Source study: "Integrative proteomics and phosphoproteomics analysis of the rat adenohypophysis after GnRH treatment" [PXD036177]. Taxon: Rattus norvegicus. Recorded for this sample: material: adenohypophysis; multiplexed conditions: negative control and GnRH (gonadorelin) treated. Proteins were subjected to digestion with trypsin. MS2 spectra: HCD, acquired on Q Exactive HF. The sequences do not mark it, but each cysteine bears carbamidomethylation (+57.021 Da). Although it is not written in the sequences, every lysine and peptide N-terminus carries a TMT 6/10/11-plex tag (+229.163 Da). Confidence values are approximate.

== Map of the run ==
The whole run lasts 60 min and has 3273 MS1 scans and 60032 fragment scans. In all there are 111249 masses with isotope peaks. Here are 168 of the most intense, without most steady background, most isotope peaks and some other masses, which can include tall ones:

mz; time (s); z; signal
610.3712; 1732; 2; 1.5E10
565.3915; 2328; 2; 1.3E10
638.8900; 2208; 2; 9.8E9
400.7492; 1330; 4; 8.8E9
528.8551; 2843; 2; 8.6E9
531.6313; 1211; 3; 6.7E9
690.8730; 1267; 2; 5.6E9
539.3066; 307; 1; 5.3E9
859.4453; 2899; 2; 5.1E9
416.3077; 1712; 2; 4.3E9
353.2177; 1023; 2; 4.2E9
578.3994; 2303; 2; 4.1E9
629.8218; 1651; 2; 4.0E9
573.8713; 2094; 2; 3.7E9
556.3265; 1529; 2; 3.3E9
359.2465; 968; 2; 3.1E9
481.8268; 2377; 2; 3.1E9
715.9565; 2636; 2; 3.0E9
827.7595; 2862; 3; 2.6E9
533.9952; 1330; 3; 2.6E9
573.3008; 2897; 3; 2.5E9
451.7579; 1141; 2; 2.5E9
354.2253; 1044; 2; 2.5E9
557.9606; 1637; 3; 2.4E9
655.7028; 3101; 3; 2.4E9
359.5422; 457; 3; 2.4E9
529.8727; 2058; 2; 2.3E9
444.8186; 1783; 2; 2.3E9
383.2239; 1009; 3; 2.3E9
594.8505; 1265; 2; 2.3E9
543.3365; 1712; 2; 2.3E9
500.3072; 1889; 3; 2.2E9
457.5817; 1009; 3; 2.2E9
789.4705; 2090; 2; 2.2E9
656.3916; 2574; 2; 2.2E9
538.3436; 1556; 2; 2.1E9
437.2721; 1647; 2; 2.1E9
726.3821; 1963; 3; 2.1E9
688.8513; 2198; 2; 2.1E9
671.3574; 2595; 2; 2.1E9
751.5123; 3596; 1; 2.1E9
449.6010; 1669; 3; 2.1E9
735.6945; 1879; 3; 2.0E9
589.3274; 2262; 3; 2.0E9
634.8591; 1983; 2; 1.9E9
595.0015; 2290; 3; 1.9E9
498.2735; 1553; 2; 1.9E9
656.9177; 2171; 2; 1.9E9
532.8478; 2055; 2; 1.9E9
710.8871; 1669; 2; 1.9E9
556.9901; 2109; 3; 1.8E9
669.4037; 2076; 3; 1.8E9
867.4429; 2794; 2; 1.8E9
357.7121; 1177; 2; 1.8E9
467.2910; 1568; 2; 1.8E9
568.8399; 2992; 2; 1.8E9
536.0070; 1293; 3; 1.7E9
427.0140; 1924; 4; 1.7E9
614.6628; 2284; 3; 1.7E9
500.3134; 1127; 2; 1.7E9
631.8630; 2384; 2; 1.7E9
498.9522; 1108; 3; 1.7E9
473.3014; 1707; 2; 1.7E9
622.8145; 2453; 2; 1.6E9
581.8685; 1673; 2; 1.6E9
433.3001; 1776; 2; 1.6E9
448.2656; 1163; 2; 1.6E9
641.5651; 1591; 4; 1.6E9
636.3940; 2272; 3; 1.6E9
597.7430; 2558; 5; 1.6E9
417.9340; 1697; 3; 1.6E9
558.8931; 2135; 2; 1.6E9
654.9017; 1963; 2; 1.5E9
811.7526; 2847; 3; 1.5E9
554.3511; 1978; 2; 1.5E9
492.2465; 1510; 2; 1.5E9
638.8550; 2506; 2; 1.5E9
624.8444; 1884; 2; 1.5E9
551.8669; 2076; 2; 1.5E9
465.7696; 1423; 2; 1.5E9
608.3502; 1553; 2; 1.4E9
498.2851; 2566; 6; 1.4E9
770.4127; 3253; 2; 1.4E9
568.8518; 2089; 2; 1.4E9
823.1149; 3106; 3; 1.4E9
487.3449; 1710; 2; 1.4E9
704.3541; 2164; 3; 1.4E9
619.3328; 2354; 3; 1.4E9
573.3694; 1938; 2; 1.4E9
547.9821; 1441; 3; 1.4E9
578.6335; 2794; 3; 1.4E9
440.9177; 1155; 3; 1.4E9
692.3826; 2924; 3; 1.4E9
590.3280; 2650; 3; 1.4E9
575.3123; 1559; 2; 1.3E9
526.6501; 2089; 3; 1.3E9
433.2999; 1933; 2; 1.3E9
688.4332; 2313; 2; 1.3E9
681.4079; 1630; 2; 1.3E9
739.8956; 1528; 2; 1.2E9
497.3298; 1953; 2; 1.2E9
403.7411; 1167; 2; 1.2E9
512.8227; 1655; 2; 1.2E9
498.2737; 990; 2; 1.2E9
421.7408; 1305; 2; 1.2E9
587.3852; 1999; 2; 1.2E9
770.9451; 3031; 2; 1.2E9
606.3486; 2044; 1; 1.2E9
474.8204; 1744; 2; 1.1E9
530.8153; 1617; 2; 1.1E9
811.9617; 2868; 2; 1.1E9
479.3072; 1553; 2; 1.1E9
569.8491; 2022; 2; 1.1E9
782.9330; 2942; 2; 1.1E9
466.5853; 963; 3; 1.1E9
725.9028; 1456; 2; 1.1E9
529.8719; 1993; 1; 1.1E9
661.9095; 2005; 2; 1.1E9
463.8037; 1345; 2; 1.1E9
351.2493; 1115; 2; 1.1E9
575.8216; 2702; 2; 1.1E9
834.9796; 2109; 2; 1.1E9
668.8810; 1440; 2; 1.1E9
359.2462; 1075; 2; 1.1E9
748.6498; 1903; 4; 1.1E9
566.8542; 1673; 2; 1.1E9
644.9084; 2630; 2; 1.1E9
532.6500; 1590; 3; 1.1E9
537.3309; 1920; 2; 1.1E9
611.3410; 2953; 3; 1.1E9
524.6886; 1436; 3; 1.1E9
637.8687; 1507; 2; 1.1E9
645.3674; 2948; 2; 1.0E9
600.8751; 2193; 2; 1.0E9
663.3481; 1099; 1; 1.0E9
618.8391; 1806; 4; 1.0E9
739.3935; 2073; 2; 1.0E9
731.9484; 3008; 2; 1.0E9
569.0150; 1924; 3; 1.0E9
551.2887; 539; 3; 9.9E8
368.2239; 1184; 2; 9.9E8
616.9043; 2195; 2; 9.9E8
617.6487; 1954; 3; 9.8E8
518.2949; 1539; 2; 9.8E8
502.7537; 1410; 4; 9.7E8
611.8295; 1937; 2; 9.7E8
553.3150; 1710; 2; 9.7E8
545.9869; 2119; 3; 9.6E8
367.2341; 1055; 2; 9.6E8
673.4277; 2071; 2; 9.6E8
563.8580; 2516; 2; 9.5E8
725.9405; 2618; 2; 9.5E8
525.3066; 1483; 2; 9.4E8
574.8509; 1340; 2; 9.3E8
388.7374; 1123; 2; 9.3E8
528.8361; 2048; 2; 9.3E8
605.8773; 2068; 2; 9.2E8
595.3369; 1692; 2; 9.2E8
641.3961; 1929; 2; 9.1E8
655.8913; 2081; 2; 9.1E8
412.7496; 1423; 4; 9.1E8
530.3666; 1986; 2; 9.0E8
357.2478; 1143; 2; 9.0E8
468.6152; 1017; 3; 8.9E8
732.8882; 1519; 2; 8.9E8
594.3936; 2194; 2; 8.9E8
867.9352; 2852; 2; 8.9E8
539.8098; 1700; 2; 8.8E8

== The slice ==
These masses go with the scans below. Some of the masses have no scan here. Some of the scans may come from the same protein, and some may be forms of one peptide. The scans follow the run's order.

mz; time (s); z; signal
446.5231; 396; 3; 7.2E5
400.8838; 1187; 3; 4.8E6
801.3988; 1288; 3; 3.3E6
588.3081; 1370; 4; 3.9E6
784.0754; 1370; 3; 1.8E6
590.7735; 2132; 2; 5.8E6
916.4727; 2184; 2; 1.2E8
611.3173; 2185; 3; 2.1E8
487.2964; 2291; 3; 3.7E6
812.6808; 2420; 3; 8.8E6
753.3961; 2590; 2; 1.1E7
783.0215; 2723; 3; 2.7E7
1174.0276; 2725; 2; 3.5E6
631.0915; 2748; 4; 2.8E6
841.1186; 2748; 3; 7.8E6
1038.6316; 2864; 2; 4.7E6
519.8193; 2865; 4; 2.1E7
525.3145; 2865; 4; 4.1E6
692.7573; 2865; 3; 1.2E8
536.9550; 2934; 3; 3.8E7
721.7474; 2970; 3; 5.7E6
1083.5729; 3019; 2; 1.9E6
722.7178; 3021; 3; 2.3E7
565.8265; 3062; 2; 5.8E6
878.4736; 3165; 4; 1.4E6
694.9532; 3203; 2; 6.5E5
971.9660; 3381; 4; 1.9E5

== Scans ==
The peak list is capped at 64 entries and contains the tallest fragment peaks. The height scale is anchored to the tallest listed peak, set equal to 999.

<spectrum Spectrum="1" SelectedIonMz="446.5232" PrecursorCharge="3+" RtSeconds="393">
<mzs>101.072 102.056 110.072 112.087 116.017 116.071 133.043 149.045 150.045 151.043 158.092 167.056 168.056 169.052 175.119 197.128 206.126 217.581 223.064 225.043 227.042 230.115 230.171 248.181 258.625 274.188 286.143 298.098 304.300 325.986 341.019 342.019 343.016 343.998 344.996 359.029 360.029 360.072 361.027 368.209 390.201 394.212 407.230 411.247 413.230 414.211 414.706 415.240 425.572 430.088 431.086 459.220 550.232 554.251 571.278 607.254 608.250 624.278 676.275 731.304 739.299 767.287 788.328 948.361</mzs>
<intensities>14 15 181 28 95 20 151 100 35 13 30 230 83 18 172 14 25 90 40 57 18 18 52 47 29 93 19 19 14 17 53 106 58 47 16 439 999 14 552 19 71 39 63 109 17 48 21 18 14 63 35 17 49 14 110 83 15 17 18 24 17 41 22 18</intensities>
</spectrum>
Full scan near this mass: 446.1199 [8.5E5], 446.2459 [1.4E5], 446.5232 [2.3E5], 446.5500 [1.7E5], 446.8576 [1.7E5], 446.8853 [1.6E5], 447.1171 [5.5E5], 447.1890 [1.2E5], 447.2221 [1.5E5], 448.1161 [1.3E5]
Peak identities: 175.119 y1 +R, 274.188 y2 +V, 411.247 y3 +H, 206.126 y3^2, 571.278 y4 +C, 286.143 y4^2, 731.304 y5 +C, 788.328 y6 +G, 948.361 y7 +C, 390.201 b1 +C, 550.232 b2 +C, 607.254 b3 +G, 767.287 b4 +C, 158.092 y1-NH3, 554.251 y4-NH3, 110.072 immonium H, 112.087 immonium R-NH3, 133.043 immonium C(cam), 230.171 tag ion
ID: CCGCCHVR
Estimated confidence: 0.99
Could also be: none
From: Lysosomal-associated transmembrane protein 4A (Laptm4a, Q6P501)

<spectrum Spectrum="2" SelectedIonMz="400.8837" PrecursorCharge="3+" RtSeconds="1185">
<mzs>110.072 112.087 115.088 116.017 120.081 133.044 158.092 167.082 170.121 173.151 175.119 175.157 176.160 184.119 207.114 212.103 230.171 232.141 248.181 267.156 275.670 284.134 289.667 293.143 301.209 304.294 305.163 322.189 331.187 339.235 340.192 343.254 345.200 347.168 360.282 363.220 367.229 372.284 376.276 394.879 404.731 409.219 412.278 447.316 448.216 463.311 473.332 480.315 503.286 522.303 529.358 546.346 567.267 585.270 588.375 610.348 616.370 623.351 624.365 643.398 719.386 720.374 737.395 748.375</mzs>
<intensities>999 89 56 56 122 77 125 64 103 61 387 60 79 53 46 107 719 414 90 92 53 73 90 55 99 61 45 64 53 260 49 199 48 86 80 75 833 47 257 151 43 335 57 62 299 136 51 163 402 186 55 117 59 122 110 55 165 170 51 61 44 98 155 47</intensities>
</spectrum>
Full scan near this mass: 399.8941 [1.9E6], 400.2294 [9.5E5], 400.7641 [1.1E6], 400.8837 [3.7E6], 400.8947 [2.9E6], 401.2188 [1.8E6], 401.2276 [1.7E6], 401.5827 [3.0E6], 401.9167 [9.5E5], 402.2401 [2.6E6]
Peak identities: 175.119 y1 +R, 232.141 y2 +G, 347.168 y3 +N(+0.98), 448.216 y4 +T, 585.270 y5 +H, 293.143 y5^2, 343.254 b1 +I, 503.286 b2 +C, 616.370 b3 +I, 158.092 y1-NH3, 567.267 y5-H2O, 284.134 y5-H2O^2, 588.375 a3, 394.879 precursor-H2O^3, 110.072 immonium H, 112.087 immonium R-NH3, 133.044 immonium C(cam), 230.171 tag ion
ID: ICIHTN(+0.98)GR
Estimated confidence: 0.99
Could also be: none
From: Cathepsin B (Ctsb, P00787)

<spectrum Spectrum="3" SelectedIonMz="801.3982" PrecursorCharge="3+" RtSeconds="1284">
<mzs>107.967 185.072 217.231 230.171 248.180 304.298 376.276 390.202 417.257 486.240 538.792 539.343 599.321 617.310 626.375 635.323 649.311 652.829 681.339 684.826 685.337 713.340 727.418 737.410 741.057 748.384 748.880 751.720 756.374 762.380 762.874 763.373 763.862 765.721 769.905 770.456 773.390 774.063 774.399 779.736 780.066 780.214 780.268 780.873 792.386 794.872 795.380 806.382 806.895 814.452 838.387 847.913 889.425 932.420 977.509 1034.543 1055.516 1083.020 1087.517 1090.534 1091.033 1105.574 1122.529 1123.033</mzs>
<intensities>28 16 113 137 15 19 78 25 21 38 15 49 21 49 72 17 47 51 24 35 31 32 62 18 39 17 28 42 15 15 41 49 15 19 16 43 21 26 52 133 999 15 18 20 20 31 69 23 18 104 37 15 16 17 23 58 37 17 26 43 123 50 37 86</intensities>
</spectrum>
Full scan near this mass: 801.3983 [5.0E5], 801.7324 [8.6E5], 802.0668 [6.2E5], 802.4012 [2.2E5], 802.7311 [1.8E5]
Peak identities: 376.276 y1 +K, 539.343 y2 +Y, 626.375 y3 +S, 727.418 y4 +T, 814.452 y5 +S, 977.509 y6 +Y, 1034.543 y7 +G, 1105.574 y8 +A, 390.202 b1 +C, 649.311 b6^2, 684.826 b7^2 +A, 713.340 b8^2 +G, 794.872 b9^2 +Y, 838.387 b10^2 +S, 932.420 b12^2 +TS, 486.240 b2-H2O, 780.066 precursor-CH4SO^3, 230.171 tag ion
ID: CNKM(+15.99)CEAGYSTSYK
Estimated confidence: 0.99
Could also be: none
From: Cathepsin B (Ctsb, P00787)

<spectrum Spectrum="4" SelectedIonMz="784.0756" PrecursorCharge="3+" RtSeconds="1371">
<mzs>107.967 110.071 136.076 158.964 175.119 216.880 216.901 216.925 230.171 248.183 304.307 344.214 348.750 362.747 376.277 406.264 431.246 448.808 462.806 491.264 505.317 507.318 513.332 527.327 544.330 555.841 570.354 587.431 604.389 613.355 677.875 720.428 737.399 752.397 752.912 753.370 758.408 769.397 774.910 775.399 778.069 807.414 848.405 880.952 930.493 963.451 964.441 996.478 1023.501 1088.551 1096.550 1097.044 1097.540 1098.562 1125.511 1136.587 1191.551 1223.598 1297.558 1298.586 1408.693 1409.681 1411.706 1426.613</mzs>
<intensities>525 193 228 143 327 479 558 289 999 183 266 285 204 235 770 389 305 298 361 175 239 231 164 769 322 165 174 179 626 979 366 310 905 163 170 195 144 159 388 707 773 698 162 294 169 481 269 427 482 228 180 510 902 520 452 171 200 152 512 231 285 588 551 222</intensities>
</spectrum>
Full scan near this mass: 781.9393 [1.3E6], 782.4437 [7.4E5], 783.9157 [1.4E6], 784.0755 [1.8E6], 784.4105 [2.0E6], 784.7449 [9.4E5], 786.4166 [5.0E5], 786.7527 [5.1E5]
Peak identities: 175.119 y1 +R, 491.264 y4 +TNT, 737.399 y6 +FV, 996.478 y9 +GSD, 1125.511 y10 +E, 1297.558 y12 +GD, 1426.613 y13 +E, 587.431 b1 +K, 362.747 b2^2 +H, 406.264 b3^2 +S, 462.806 b4^2 +L, 527.327 b5^2 +E, 555.841 b6^2 +G, 613.355 b7^2 +D, 677.875 b8^2 +E, 807.414 b11^2 +GSD, 880.952 b12^2 +F, 930.493 b13^2 +V, 1088.551 b16^2 +TNT, 778.069 precursor-H2O^3, 110.071 immonium H, 230.171 tag ion
ID: KHSLEGDEGSDFVTNTR
Estimated confidence: 0.99
Could also be: none
From: Taxilin gamma (Txlng, A0A0G2QC39)

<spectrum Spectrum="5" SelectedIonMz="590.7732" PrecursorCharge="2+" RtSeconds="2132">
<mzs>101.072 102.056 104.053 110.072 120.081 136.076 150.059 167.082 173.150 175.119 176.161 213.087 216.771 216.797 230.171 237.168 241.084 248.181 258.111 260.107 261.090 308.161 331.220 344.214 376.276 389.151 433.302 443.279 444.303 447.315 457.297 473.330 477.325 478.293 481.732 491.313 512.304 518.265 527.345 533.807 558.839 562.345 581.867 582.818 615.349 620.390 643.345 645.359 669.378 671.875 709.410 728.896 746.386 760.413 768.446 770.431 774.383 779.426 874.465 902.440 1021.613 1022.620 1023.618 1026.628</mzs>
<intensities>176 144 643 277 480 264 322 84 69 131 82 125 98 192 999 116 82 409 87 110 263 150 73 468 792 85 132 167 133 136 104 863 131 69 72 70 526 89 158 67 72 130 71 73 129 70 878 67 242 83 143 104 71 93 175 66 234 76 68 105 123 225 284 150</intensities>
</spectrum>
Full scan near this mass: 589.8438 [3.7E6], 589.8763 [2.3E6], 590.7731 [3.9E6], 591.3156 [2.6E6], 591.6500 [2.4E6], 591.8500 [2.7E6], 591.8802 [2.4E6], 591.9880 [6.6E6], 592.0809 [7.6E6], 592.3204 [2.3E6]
Peak identities: 150.059 y1 +M, 344.214 b1 +N, 512.304 b3 +PA, 643.345 b4 +M, 774.383 b5 +M, 902.440 b6 +Q, 261.090 y2-H2O, 389.151 y3-H2O, 615.349 a4, 746.386 a5, 101.072 immonium Q, 102.056 immonium E, 104.053 immonium M, 230.171 tag ion
ID: NPAMMQEM
Estimated confidence: 0.98
Could also be: none
From: Ubiquilin-1 (Ubqln1, Q9JJP9)

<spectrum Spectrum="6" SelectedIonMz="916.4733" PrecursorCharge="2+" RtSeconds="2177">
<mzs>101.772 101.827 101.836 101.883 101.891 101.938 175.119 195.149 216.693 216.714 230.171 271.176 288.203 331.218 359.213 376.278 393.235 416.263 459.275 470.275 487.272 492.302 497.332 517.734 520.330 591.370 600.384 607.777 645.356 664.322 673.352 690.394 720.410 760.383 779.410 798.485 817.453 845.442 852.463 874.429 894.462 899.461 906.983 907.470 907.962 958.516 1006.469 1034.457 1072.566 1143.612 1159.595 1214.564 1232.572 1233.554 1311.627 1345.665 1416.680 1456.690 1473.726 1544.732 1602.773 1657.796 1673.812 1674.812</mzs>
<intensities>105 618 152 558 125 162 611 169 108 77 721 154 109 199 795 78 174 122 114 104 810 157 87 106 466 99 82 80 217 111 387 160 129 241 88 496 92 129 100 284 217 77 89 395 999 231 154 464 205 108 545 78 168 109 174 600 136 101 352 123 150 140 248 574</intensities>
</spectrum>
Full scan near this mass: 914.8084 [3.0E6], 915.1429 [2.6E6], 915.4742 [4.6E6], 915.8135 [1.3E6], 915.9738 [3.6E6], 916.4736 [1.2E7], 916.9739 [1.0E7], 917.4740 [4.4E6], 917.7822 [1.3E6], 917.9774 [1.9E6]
Peak identities: 175.119 y1 +R, 288.203 y2 +I, 416.263 y3 +Q, 600.384 y5 +IA, 798.485 y7 +PT, 958.516 y8 +C, 1072.566 y9 +N, 1159.595 y10 +S, 1473.726 y12 +QW, 359.213 b1 +E, 487.272 b2 +Q, 673.352 b3 +W, 760.383 b4 +S, 874.429 b5 +N, 1034.457 b6 +C, 1416.680 b10, 1544.732 b11 +Q, 271.176 y2-NH3, 470.275 y4-NH3, 1456.690 y12-NH3, 331.218 a1, 459.275 a2, 645.356 a3, 1006.469 a6, 907.470 precursor-H2O^2, 907.962 precursor-NH3^2, 230.171 tag ion
ID: EQWSNCPTIAQIR
Estimated confidence: 0.99
Could also be: none
From: Cathepsin B (Ctsb, P00787)

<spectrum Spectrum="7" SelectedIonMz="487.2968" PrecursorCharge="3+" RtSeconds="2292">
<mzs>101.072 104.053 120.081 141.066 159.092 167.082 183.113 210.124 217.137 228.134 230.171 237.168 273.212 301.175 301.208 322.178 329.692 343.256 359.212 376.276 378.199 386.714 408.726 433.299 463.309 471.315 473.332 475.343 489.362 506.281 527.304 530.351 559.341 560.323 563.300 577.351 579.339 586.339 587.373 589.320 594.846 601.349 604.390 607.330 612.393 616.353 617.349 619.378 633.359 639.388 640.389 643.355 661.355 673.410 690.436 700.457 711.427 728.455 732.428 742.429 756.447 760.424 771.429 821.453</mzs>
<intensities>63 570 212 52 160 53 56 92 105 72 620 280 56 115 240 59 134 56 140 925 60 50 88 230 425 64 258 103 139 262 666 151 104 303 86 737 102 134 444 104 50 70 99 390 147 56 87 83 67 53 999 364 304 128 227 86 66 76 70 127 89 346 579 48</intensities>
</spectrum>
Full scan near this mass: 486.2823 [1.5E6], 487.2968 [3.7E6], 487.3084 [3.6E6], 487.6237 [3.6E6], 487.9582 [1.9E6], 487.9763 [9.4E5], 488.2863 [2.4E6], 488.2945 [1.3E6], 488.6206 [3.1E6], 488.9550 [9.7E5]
Peak identities: 376.276 y1 +K, 473.332 y2 +P, 237.168 y2^2, 530.351 y3 +G, 587.373 y4 +G, 700.457 y5 +L, 343.256 b1 +L, 661.355 b4 +CGT, 760.424 b5 +V, 633.359 a4, 732.428 a5, 228.134 internal LGG, 230.171 tag ion
ID: LCGTVLGGPK
Estimated confidence: 0.99
Could also be: none
From: a variant or close relative of Cathepsin B (Ctsb, P00787)

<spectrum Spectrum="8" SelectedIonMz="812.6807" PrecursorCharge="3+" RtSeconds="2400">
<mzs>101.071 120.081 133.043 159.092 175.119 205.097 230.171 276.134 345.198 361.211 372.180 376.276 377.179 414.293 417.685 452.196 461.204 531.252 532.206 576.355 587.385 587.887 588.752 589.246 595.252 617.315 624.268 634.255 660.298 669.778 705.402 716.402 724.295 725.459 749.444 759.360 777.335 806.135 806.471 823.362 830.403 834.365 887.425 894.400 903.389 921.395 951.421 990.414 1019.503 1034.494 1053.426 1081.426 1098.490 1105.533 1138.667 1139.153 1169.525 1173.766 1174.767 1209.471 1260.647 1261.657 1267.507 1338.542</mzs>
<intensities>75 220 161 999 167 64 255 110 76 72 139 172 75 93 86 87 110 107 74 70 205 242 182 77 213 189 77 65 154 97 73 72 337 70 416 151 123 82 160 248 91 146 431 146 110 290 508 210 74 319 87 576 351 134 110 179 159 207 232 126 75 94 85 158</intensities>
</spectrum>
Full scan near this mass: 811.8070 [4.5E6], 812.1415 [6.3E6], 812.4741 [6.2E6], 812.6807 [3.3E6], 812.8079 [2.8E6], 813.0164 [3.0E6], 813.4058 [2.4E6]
Peak identities: 175.119 y1 +R, 377.179 y3 +SD, 595.252 y5 +AM(+15.99), 724.295 y6 +E, 823.362 y7 +V, 894.400 y8 +A, 951.421 y9 +G, 1098.490 y10 +F, 1169.525 y11 +A, 345.198 b1 +D, 617.315 b4 +QGS, 777.335 b5 +C, 834.365 b6 +G, 921.395 b7 +S, 1081.426 b8 +C, 1267.507 b9 +W, 1338.542 b10 +A, 531.252 y5-CH4SO, 660.298 y6-CH4SO, 759.360 y7-CH4SO, 830.403 y8-CH4SO, 887.425 y9-CH4SO, 1034.494 y10-CH4SO, 1105.533 y11-CH4SO, 903.389 b7-H2O, 1053.426 a8, 205.097 internal FG, 276.134 internal AFG, 101.071 immonium Q, 120.081 immonium F, 133.043 immonium C(cam), 159.092 immonium W, 230.171 tag ion
ID: DQGSCGSCWAFGAVEAM(+15.99)SDR
Estimated confidence: 0.99
Could also be: none
From: Cathepsin B (Ctsb, P00787)

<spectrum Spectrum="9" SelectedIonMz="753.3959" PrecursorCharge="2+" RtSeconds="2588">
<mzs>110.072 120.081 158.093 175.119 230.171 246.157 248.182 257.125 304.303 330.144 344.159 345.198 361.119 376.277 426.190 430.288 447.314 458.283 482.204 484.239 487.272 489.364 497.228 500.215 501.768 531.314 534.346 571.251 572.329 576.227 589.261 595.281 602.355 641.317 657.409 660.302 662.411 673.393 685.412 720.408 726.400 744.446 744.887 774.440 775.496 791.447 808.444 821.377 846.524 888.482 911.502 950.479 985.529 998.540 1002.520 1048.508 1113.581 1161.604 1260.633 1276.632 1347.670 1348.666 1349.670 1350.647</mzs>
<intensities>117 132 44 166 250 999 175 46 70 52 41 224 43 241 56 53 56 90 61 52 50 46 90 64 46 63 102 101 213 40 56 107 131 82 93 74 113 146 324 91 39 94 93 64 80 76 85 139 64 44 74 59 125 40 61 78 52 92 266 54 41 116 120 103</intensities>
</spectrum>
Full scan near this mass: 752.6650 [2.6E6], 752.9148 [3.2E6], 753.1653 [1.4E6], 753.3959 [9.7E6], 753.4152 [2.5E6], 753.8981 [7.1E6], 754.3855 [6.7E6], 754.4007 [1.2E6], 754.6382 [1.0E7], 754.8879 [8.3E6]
Peak identities: 175.119 y1 +R, 246.157 y2 +A, 595.281 y5 +SFD, 821.377 y7 +PE, 1048.508 y9 +NL, 1161.604 y10 +I, 345.198 b1 +D, 458.283 b2 +I, 572.329 b3 +N, 685.412 b4 +L, 911.502 b6 +PE, 998.540 b7 +S, 1260.633 b9 +FD, 158.093 y1-NH3, 344.159 y3-NH3, 430.288 a2, 744.887 precursor-NH3^2, 120.081 immonium F, 230.171 tag ion
ID: DINLPESFDAR
Estimated confidence: 0.99
Could also be: none
From: Cathepsin B (Ctsb, P00787)

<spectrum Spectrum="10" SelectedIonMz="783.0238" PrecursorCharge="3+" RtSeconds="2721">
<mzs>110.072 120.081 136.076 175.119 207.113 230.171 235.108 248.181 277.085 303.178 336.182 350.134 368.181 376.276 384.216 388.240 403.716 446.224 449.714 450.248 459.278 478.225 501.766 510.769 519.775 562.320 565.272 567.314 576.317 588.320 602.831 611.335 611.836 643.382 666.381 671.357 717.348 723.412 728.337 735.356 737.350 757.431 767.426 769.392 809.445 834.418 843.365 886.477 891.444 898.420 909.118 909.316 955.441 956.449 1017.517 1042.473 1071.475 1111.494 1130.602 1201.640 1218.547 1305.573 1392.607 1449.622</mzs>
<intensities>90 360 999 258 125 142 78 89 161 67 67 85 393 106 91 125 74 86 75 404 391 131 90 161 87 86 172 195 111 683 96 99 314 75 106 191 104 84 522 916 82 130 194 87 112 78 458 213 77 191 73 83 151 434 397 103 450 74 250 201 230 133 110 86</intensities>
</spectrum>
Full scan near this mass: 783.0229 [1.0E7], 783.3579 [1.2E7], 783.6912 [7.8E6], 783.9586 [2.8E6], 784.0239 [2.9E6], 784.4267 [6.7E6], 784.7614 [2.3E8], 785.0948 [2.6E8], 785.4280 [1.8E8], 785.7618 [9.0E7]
Peak identities: 175.119 y1 +R, 303.178 y2 +Q, 450.248 y3 +F, 565.272 y4 +D, 728.337 y5 +Y, 843.365 y6 +D, 956.449 y7 +L, 1071.475 y8 +D, 1218.547 y9 +F, 1305.573 y10 +S, 1392.607 y11 +S, 1449.622 y12 +G, 388.240 b2 +SA, 459.278 b3 +A, 588.320 b4 +E, 735.356 b5 +M(+15.99), 898.420 b6 +Y, 955.441 b7 +G, 1042.473 b8 +S, 671.357 b5-CH4SO, 717.348 b5-H2O, 834.418 b6-CH4SO, 891.444 b7-CH4SO, 1111.494 b9-H2O, 207.113 internal SF-CO, 235.108 internal SF, 277.085 internal EM(+15.99), 350.134 internal SFD, 120.081 immonium F, 136.076 immonium Y, 230.171 tag ion
ID: SAAEM(+15.99)YGSSFDLDYDFQR
Estimated confidence: 0.90
Could also be: none
From: Heterogeneous nuclear ribonucleoprotein C (Hnrnpc, G3V9R8)

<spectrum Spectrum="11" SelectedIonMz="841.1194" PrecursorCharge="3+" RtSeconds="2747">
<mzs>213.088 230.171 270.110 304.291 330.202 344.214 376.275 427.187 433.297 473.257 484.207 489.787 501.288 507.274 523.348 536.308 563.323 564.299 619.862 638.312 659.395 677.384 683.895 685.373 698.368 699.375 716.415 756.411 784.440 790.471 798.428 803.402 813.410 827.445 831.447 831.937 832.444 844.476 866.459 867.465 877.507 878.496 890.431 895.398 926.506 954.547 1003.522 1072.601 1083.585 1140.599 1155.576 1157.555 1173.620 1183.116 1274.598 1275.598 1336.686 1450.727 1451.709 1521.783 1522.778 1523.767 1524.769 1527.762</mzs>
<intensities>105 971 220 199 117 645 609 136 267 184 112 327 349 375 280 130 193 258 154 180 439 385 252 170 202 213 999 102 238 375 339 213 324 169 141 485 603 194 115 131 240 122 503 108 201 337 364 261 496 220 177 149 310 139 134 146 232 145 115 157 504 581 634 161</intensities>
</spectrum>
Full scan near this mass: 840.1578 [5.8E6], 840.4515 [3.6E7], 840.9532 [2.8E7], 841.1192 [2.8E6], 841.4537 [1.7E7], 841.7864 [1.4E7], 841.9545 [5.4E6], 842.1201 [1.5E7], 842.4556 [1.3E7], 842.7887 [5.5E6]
Peak identities: 376.275 y1 +K, 536.308 y2 +C, 699.375 y3 +Y, 813.410 y5 +GG, 926.506 y6 +I, 1155.576 y9 +GGD, 489.787 b4^2, 563.323 b5^2 +F, 619.862 b6^2 +L, 683.895 b7^2 +Q, 798.428 b10^2 +GGD, 230.171 tag ion
ID: FKEDFLQGGDIGGYCK
Estimated confidence: 0.99
Could also be: none
From: EGF domain-specific O-linked N-acetylglucosamine transferase (Eogt, Q5NDL0)
Another precursor seems to contribute: GDVPSVGLEGPDVDLQGPEGK (3+), giving 433.297 y2, 501.288 b3, 659.395 y4, 685.373 b5, 716.415 y5, 784.440 b6, 844.476 y6, 954.547 b8, 1083.585 b9

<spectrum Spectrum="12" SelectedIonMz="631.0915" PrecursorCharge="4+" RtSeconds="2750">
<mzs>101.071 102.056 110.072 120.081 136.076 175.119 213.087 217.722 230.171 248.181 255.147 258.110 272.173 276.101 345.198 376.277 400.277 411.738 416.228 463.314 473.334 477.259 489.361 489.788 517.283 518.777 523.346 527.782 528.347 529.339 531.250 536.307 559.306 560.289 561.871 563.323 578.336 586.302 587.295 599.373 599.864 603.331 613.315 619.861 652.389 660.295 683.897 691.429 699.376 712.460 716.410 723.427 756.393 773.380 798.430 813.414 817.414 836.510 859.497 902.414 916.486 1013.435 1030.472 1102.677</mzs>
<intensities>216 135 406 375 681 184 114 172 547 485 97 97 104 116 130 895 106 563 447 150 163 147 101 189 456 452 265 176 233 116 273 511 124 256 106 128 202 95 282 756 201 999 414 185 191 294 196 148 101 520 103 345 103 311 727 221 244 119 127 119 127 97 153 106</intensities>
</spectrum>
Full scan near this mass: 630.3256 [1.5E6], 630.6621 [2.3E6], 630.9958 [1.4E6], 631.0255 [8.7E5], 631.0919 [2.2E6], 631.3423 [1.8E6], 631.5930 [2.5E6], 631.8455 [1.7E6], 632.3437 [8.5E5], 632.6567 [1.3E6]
The same neutral mass as scan 11, in a different charge state and at about the same time. Shared peaks include that scan's b5^2, b6^2, b7^2, b10^2, y1, y2, y3 and y5.
Peak identities: 376.277 y1 +K, 536.307 y2 +C, 699.376 y3 +Y, 756.393 y4 +G, 813.414 y5 +G, 489.788 b4^2, 563.323 b5^2 +F, 619.861 b6^2 +L, 683.897 b7^2 +Q, 798.430 b10^2 +GGD, 101.071 immonium Q, 102.056 immonium E, 120.081 immonium F, 136.076 immonium Y, 230.171 tag ion
ID: FKEDFLQGGDIGGYCK
Estimated confidence: 0.99
Could also be: none
From: EGF domain-specific O-linked N-acetylglucosamine transferase (Eogt, Q5NDL0)

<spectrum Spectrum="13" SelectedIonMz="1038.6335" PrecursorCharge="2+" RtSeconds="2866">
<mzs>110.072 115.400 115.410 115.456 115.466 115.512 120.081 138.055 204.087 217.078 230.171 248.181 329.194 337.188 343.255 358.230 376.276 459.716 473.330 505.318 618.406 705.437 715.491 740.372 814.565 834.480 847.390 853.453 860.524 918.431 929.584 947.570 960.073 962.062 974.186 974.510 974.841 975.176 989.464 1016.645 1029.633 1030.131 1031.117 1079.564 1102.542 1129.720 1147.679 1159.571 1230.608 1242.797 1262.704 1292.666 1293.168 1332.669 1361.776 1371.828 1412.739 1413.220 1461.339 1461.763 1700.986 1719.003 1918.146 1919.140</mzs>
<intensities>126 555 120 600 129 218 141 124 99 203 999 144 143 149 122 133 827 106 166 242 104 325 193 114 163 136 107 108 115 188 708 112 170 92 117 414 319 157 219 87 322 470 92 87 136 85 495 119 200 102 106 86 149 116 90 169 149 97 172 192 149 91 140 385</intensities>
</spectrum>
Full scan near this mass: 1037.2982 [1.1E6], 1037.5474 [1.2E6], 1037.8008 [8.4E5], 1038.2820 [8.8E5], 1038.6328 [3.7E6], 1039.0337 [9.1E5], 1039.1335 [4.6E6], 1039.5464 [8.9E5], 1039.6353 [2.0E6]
Peak identities: 376.276 y1 +K, 505.318 y2 +E, 618.406 y3 +L, 705.437 y4 +S, 834.480 y5 +E, 947.570 y6 +L, 1147.679 y8 +SL, 1262.704 y9 +D, 1361.776 y10 +V, 358.230 b1 +Q, 715.491 b2 +K, 814.565 b3 +V, 929.584 b4 +D, 1242.797 b7 +SLL, 1371.828 b8 +E, 1700.986 b11 +SLE, 1029.633 precursor-H2O^2, 1030.131 precursor-NH3^2, 230.171 tag ion
ID: QKVDSLLESLEK
Estimated confidence: 0.99
Could also be: none
From: Heterogeneous nuclear ribonucleoprotein C (Hnrnpc, G3V9R8)

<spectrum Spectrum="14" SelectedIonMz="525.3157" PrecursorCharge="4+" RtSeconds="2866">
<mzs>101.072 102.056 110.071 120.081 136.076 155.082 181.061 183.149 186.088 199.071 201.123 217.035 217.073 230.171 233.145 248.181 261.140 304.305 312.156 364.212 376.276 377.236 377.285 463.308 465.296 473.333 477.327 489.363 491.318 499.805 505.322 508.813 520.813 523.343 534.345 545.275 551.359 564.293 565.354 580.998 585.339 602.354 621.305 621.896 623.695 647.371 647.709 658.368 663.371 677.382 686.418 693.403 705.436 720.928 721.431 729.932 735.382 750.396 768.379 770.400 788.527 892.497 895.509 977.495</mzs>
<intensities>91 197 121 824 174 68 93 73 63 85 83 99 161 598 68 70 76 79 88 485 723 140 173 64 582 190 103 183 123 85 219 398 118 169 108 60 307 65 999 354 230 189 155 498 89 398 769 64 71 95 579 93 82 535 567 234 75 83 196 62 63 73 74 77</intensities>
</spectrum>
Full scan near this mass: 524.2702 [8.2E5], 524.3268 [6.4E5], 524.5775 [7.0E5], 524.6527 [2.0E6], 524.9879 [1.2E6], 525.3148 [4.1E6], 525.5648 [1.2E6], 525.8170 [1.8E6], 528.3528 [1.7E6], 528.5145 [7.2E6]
Peak identities: nothing assigned
ID: none found

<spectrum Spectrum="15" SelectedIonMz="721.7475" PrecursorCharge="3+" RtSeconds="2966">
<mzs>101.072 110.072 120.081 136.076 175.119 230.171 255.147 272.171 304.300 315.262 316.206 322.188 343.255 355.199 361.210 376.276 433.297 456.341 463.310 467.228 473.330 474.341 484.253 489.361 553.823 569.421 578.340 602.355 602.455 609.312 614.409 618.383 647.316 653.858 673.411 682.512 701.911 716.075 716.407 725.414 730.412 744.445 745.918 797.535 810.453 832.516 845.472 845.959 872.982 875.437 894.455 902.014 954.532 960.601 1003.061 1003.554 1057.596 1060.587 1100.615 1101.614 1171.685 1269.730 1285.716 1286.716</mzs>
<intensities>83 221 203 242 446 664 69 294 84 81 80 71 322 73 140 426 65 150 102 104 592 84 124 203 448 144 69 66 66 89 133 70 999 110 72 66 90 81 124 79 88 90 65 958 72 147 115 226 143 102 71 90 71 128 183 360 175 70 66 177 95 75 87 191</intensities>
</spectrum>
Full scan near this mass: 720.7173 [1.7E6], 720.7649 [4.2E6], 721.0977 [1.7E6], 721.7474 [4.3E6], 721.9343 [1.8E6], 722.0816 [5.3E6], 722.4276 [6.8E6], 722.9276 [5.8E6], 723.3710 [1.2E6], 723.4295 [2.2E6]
Peak identities: nothing assigned
ID: unidentified

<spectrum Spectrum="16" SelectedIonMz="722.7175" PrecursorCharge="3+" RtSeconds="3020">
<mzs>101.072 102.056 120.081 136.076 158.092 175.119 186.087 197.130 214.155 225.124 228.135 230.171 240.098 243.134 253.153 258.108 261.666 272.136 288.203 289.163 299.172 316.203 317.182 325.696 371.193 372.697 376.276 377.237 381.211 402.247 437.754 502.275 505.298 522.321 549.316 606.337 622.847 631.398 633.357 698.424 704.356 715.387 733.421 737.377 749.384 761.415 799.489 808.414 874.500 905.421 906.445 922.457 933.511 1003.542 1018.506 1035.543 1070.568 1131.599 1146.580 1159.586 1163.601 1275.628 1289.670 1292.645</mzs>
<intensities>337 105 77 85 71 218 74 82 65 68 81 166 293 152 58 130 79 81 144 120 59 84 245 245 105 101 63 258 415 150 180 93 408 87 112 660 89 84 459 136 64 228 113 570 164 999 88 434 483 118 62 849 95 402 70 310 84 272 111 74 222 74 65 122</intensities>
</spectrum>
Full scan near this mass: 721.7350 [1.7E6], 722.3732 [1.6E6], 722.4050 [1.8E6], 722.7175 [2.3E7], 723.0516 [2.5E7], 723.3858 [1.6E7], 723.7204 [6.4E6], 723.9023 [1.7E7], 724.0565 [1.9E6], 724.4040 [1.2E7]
Peak identities: 175.119 y1 +R, 289.163 y2 +N, 402.247 y3 +L, 549.316 y4 +F, 606.337 y5 +G, 737.377 y6 +M, 808.414 y7 +A, 922.457 y8 +N, 1035.543 y9 +L, 1163.601 y10 +Q, 1292.645 y11 +E, 377.237 b1 +F, 505.298 b2 +Q, 633.357 b3 +Q, 761.415 b4 +Q, 874.500 b5 +L, 1003.542 b6 +E, 1131.599 b7 +Q, 158.092 y1-NH3, 272.136 y2-NH3, 1018.506 y9-NH3, 1146.580 y10-NH3, 1275.628 y11-NH3, 733.421 a4, 186.087 internal NA, 225.124 internal LE-H2O, 228.135 internal LN, 240.098 internal EQ-H2O, 243.134 internal LE, 258.108 internal EQ, 299.172 internal LNA, 371.193 internal QLE, 101.072 immonium Q, 102.056 immonium E, 120.081 immonium F, 230.171 tag ion
ID: FQQQLEQLNAMGFLNR
Estimated confidence: 0.99
Could also be: none
From: a variant or close relative of Ubiquilin-1 (Ubqln1, Q9JJP9)

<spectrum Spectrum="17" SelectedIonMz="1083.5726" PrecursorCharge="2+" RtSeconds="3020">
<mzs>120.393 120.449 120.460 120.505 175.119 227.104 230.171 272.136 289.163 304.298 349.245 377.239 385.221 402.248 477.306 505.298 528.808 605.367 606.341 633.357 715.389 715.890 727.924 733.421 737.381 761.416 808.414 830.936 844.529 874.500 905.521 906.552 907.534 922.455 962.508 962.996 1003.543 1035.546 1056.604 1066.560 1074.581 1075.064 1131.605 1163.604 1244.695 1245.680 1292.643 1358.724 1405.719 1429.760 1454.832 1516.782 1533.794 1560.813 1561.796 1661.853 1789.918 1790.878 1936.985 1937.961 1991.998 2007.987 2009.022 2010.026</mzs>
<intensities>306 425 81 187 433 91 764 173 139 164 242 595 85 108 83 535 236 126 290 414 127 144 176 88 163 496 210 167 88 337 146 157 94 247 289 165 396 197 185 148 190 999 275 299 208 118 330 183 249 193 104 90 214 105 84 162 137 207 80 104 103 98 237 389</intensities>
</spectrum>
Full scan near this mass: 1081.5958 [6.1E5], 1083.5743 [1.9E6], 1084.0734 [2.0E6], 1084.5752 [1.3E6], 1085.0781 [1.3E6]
The same neutral mass as scan 16, in a different charge state and at about the same time. The peaks in common include that scan's y3, y5, y6, y7, y8, y9, y10 and y11.
Peak identities: 175.119 y1 +R, 289.163 y2 +N, 402.248 y3 +L, 606.341 y5 +GF, 737.381 y6 +M, 808.414 y7 +A, 922.455 y8 +N, 1035.546 y9 +L, 1163.604 y10 +Q, 1292.643 y11 +E, 1405.719 y12 +L, 1533.794 y13 +Q, 1661.853 y14 +Q, 1789.918 y15 +Q, 377.239 b1 +F, 505.298 b2 +Q, 633.357 b3 +Q, 761.416 b4 +Q, 874.500 b5 +L, 1003.543 b6 +E, 1131.605 b7 +Q, 1244.695 b8 +L, 1358.724 b9 +N, 1429.760 b10 +A, 1560.813 b11 +M, 1991.998 b15, 272.136 y2-NH3, 385.221 y3-NH3, 1516.782 y13-NH3, 349.245 a1, 477.306 a2, 605.367 a3, 733.421 a4, 1074.581 precursor-H2O^2, 1075.064 precursor-NH3^2, 230.171 tag ion
ID: FQQQLEQLNAMGFLNR
Estimated confidence: 0.99
Could also be: none
From: a variant or close relative of Ubiquilin-1 (Ubqln1, Q9JJP9)

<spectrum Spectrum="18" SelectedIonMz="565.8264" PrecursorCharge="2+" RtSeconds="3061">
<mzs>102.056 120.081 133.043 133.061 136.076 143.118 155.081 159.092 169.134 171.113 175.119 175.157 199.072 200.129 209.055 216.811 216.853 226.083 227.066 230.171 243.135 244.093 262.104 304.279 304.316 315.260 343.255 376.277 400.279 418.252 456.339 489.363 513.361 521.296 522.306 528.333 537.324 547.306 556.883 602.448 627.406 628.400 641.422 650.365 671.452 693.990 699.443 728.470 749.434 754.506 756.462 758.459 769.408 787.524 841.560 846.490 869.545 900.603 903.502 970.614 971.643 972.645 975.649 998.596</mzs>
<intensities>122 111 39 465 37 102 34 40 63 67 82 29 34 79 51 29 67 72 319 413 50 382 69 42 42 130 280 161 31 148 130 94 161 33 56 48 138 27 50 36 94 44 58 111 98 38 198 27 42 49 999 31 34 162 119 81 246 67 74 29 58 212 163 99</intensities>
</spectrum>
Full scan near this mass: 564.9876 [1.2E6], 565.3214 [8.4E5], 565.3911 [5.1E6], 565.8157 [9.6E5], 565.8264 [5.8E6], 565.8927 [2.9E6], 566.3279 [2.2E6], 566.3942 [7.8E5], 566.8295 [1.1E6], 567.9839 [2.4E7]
Peak identities: 133.061 y1 +N, 262.104 y2 +E, 343.255 b1 +I, 456.339 b2 +L, 513.361 b3 +G, 699.443 b4 +W, 756.462 b5 +G, 869.545 b6 +I, 998.596 b7 +E, 244.093 y2-H2O, 315.260 a1, 728.470 a5, 143.118 internal LG-CO, 171.113 internal LG, 243.135 internal IE, 102.056 immonium E, 159.092 immonium W, 230.171 tag ion
ID: ILGWGIEN
Estimated confidence: 0.99
Could also be: none
From: Cathepsin B (Ctsb, P00787)

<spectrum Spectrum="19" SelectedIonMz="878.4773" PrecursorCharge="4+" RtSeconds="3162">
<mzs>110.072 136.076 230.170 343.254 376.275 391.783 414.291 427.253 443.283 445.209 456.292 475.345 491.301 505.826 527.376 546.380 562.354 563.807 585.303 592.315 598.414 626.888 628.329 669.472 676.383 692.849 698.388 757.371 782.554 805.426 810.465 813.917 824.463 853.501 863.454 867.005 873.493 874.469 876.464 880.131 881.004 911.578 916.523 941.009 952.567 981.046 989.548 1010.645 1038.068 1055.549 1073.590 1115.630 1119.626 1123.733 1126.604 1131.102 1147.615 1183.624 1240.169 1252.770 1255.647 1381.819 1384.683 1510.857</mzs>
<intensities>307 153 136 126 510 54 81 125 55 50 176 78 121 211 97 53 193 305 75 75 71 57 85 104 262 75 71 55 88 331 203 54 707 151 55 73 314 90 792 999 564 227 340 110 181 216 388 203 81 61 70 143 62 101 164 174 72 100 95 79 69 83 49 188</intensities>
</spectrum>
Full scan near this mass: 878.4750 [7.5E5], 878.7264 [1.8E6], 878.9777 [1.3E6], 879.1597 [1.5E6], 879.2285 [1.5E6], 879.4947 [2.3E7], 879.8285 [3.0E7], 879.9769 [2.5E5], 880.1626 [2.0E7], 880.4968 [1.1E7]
Peak identities: 376.275 y1 +K, 475.345 y2 +V, 546.380 y3 +A, 1183.624 y8, 592.315 y8^2, 698.388 y10^2 +VL, 941.009 y14^2, 443.283 b2 +NV, 853.501 b6, 952.567 b7 +V, 1115.630 b8 +Y, 805.426 y5-NH3, 1119.626 y8-CH4SO, 136.076 immonium Y, 230.170 tag ion
ID: NVPEIAVYPAFEAPPQYVLPTYEM(+15.99)AVK
Estimated confidence: 0.90
Could also be: none
From: Lysosomal-associated transmembrane protein 4A (Laptm4a, Q6P501)

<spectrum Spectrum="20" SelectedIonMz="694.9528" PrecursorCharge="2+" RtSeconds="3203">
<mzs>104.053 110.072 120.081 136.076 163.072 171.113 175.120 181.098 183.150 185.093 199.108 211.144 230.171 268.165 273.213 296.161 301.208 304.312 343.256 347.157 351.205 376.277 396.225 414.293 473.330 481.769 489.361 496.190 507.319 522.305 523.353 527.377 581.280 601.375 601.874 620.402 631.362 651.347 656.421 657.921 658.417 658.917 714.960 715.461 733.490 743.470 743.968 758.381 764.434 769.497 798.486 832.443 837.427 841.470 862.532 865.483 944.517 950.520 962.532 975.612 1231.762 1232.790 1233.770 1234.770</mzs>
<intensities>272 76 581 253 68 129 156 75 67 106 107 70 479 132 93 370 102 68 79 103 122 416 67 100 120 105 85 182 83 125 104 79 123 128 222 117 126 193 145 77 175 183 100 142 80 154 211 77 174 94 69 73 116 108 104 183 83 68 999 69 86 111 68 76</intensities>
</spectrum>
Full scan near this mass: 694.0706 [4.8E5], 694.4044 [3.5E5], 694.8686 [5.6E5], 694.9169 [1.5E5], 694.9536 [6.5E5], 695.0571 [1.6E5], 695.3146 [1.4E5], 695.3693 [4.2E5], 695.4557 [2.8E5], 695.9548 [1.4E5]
Peak identities: 376.277 y1 +K, 507.319 y2 +M, 620.402 y3 +I, 733.490 y4 +I, 862.532 y5 +E, 975.612 y6 +L, 301.208 b1 +A, 414.293 b2 +L, 527.377 b3 +L, 656.421 b4 +E, 769.497 b5 +I, 273.213 a1, 104.053 immonium M, 230.171 tag ion
ID: ALLEIIMK
Estimated confidence: 0.99
Could also be: none
From: DnaJ homolog subfamily B member 14 (Dnajb14, A6HW09)

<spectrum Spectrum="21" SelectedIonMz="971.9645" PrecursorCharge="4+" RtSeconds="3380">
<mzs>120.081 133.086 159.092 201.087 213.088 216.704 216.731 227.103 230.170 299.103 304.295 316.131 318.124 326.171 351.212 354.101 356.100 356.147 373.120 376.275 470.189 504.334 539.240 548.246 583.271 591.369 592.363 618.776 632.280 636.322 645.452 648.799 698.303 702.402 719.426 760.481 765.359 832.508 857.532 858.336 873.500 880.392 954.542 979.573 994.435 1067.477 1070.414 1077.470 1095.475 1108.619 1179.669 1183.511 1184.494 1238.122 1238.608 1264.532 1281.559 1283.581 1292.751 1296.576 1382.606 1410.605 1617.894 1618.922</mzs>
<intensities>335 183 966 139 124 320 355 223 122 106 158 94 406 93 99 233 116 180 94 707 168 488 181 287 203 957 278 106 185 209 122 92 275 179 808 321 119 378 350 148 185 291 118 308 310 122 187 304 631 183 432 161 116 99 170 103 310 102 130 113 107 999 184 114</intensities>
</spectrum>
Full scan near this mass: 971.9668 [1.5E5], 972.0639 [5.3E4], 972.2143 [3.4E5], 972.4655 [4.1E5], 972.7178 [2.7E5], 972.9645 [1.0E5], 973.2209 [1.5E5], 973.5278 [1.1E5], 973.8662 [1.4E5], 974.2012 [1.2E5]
Peak identities: 376.275 y1 +K, 504.334 y2 +Q, 591.369 y3 +S, 719.426 y4 +Q, 832.508 y5 +L, 979.573 y6 +F, 1108.619 y7 +E, 1179.669 y8 +A, 1292.751 y9 +I, 1617.894 y12 +PDL, 1238.122 y19^2, 636.322 b4, 765.359 b5 +E, 880.392 b6 +D, 994.435 b7 +N, 1095.475 b8 +T, 1281.559 b9 +W, 1410.605 b10 +E, 702.402 y4-NH3, 351.212 y4-H2O^2, 1077.470 b8-H2O, 1264.532 b9-NH3, 1382.606 a10, 201.087 internal AE, 213.088 internal PD, 227.103 internal EP, 316.131 internal WE, 326.171 internal PDL, 356.147 internal EPE, 373.120 internal DCP, 470.189 internal PEEN, 583.271 internal PEENL, 698.303 internal PEENLD, 120.081 immonium F, 159.092 immonium W, 230.170 tag ion
ID: GFSDEDNTWEPEENLDCPDLIAEFLQSQK
Estimated confidence: 0.99
Could also be: none
From: Chromobox 1 (Cbx1, A0A8I5ZM96)

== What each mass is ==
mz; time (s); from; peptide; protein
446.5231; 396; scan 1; CCGCCHVR; Laptm4a
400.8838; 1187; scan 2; ICIHTN(+0.98)GR; Ctsb
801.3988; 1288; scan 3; CNKM(+15.99)CEAGYSTSYK; Ctsb
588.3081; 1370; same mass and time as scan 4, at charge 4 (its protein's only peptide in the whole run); KHSLEGDEGSDFVTNTR; Txlng (rests on one peptide)
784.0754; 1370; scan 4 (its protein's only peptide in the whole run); KHSLEGDEGSDFVTNTR; Txlng (rests on one peptide)
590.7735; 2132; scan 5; NPAMMQEM; Ubqln1
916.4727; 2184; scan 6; EQWSNCPTIAQIR; Ctsb
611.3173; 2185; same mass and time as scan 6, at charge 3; EQWSNCPTIAQIR; Ctsb
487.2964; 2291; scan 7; LCGTVLGGPK; a variant or close relative of Ctsb
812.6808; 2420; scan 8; DQGSCGSCWAFGAVEAM(+15.99)SDR; Ctsb
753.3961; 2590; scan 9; DINLPESFDAR; Ctsb
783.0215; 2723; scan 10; SAAEM(+15.99)YGSSFDLDYDFQR; Hnrnpc
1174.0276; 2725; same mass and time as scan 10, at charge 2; SAAEM(+15.99)YGSSFDLDYDFQR; Hnrnpc
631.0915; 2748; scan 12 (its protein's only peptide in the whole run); FKEDFLQGGDIGGYCK; Eogt (rests on one peptide)
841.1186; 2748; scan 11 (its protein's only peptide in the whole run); FKEDFLQGGDIGGYCK; Eogt (rests on one peptide)
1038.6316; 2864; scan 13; QKVDSLLESLEK; Hnrnpc
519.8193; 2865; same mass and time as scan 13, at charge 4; QKVDSLLESLEK; Hnrnpc
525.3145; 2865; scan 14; unknown; -
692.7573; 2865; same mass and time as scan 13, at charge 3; QKVDSLLESLEK; Hnrnpc
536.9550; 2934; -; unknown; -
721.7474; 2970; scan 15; unknown; -
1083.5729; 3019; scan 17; FQQQLEQLNAMGFLNR; a variant or close relative of Ubqln1
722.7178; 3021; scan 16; FQQQLEQLNAMGFLNR; a variant or close relative of Ubqln1
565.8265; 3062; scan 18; ILGWGIEN; Ctsb
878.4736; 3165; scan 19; NVPEIAVYPAFEAPPQYVLPTYEM(+15.99)AVK; Laptm4a
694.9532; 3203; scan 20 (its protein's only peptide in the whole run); ALLEIIMK; Dnajb14 (rests on one peptide)
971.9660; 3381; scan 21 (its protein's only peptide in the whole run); GFSDEDNTWEPEENLDCPDLIAEFLQSQK; Cbx1 (rests on one peptide)

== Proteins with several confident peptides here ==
- Scans 1 and 19: 2 peptides of Lysosomal-associated transmembrane protein 4A (Laptm4a, Q6P501). These scans cover residues 19-26 and 194-220 of its 233 residues.
- Scans 2, 3, 6, 7, 8, 9 and 18: 7 peptides of Cathepsin B (Ctsb, P00787) or of its close relatives.
- Scans 5, 16 and 17: 2 peptides of Ubiquilin-1 (Ubqln1, Q9JJP9) or of its close relatives.
- Scans 10 and 13: 2 peptides of Heterogeneous nuclear ribonucleoprotein C (Hnrnpc, G3V9R8). These scans cover residues 100-117 and 191-202 of its 298 residues.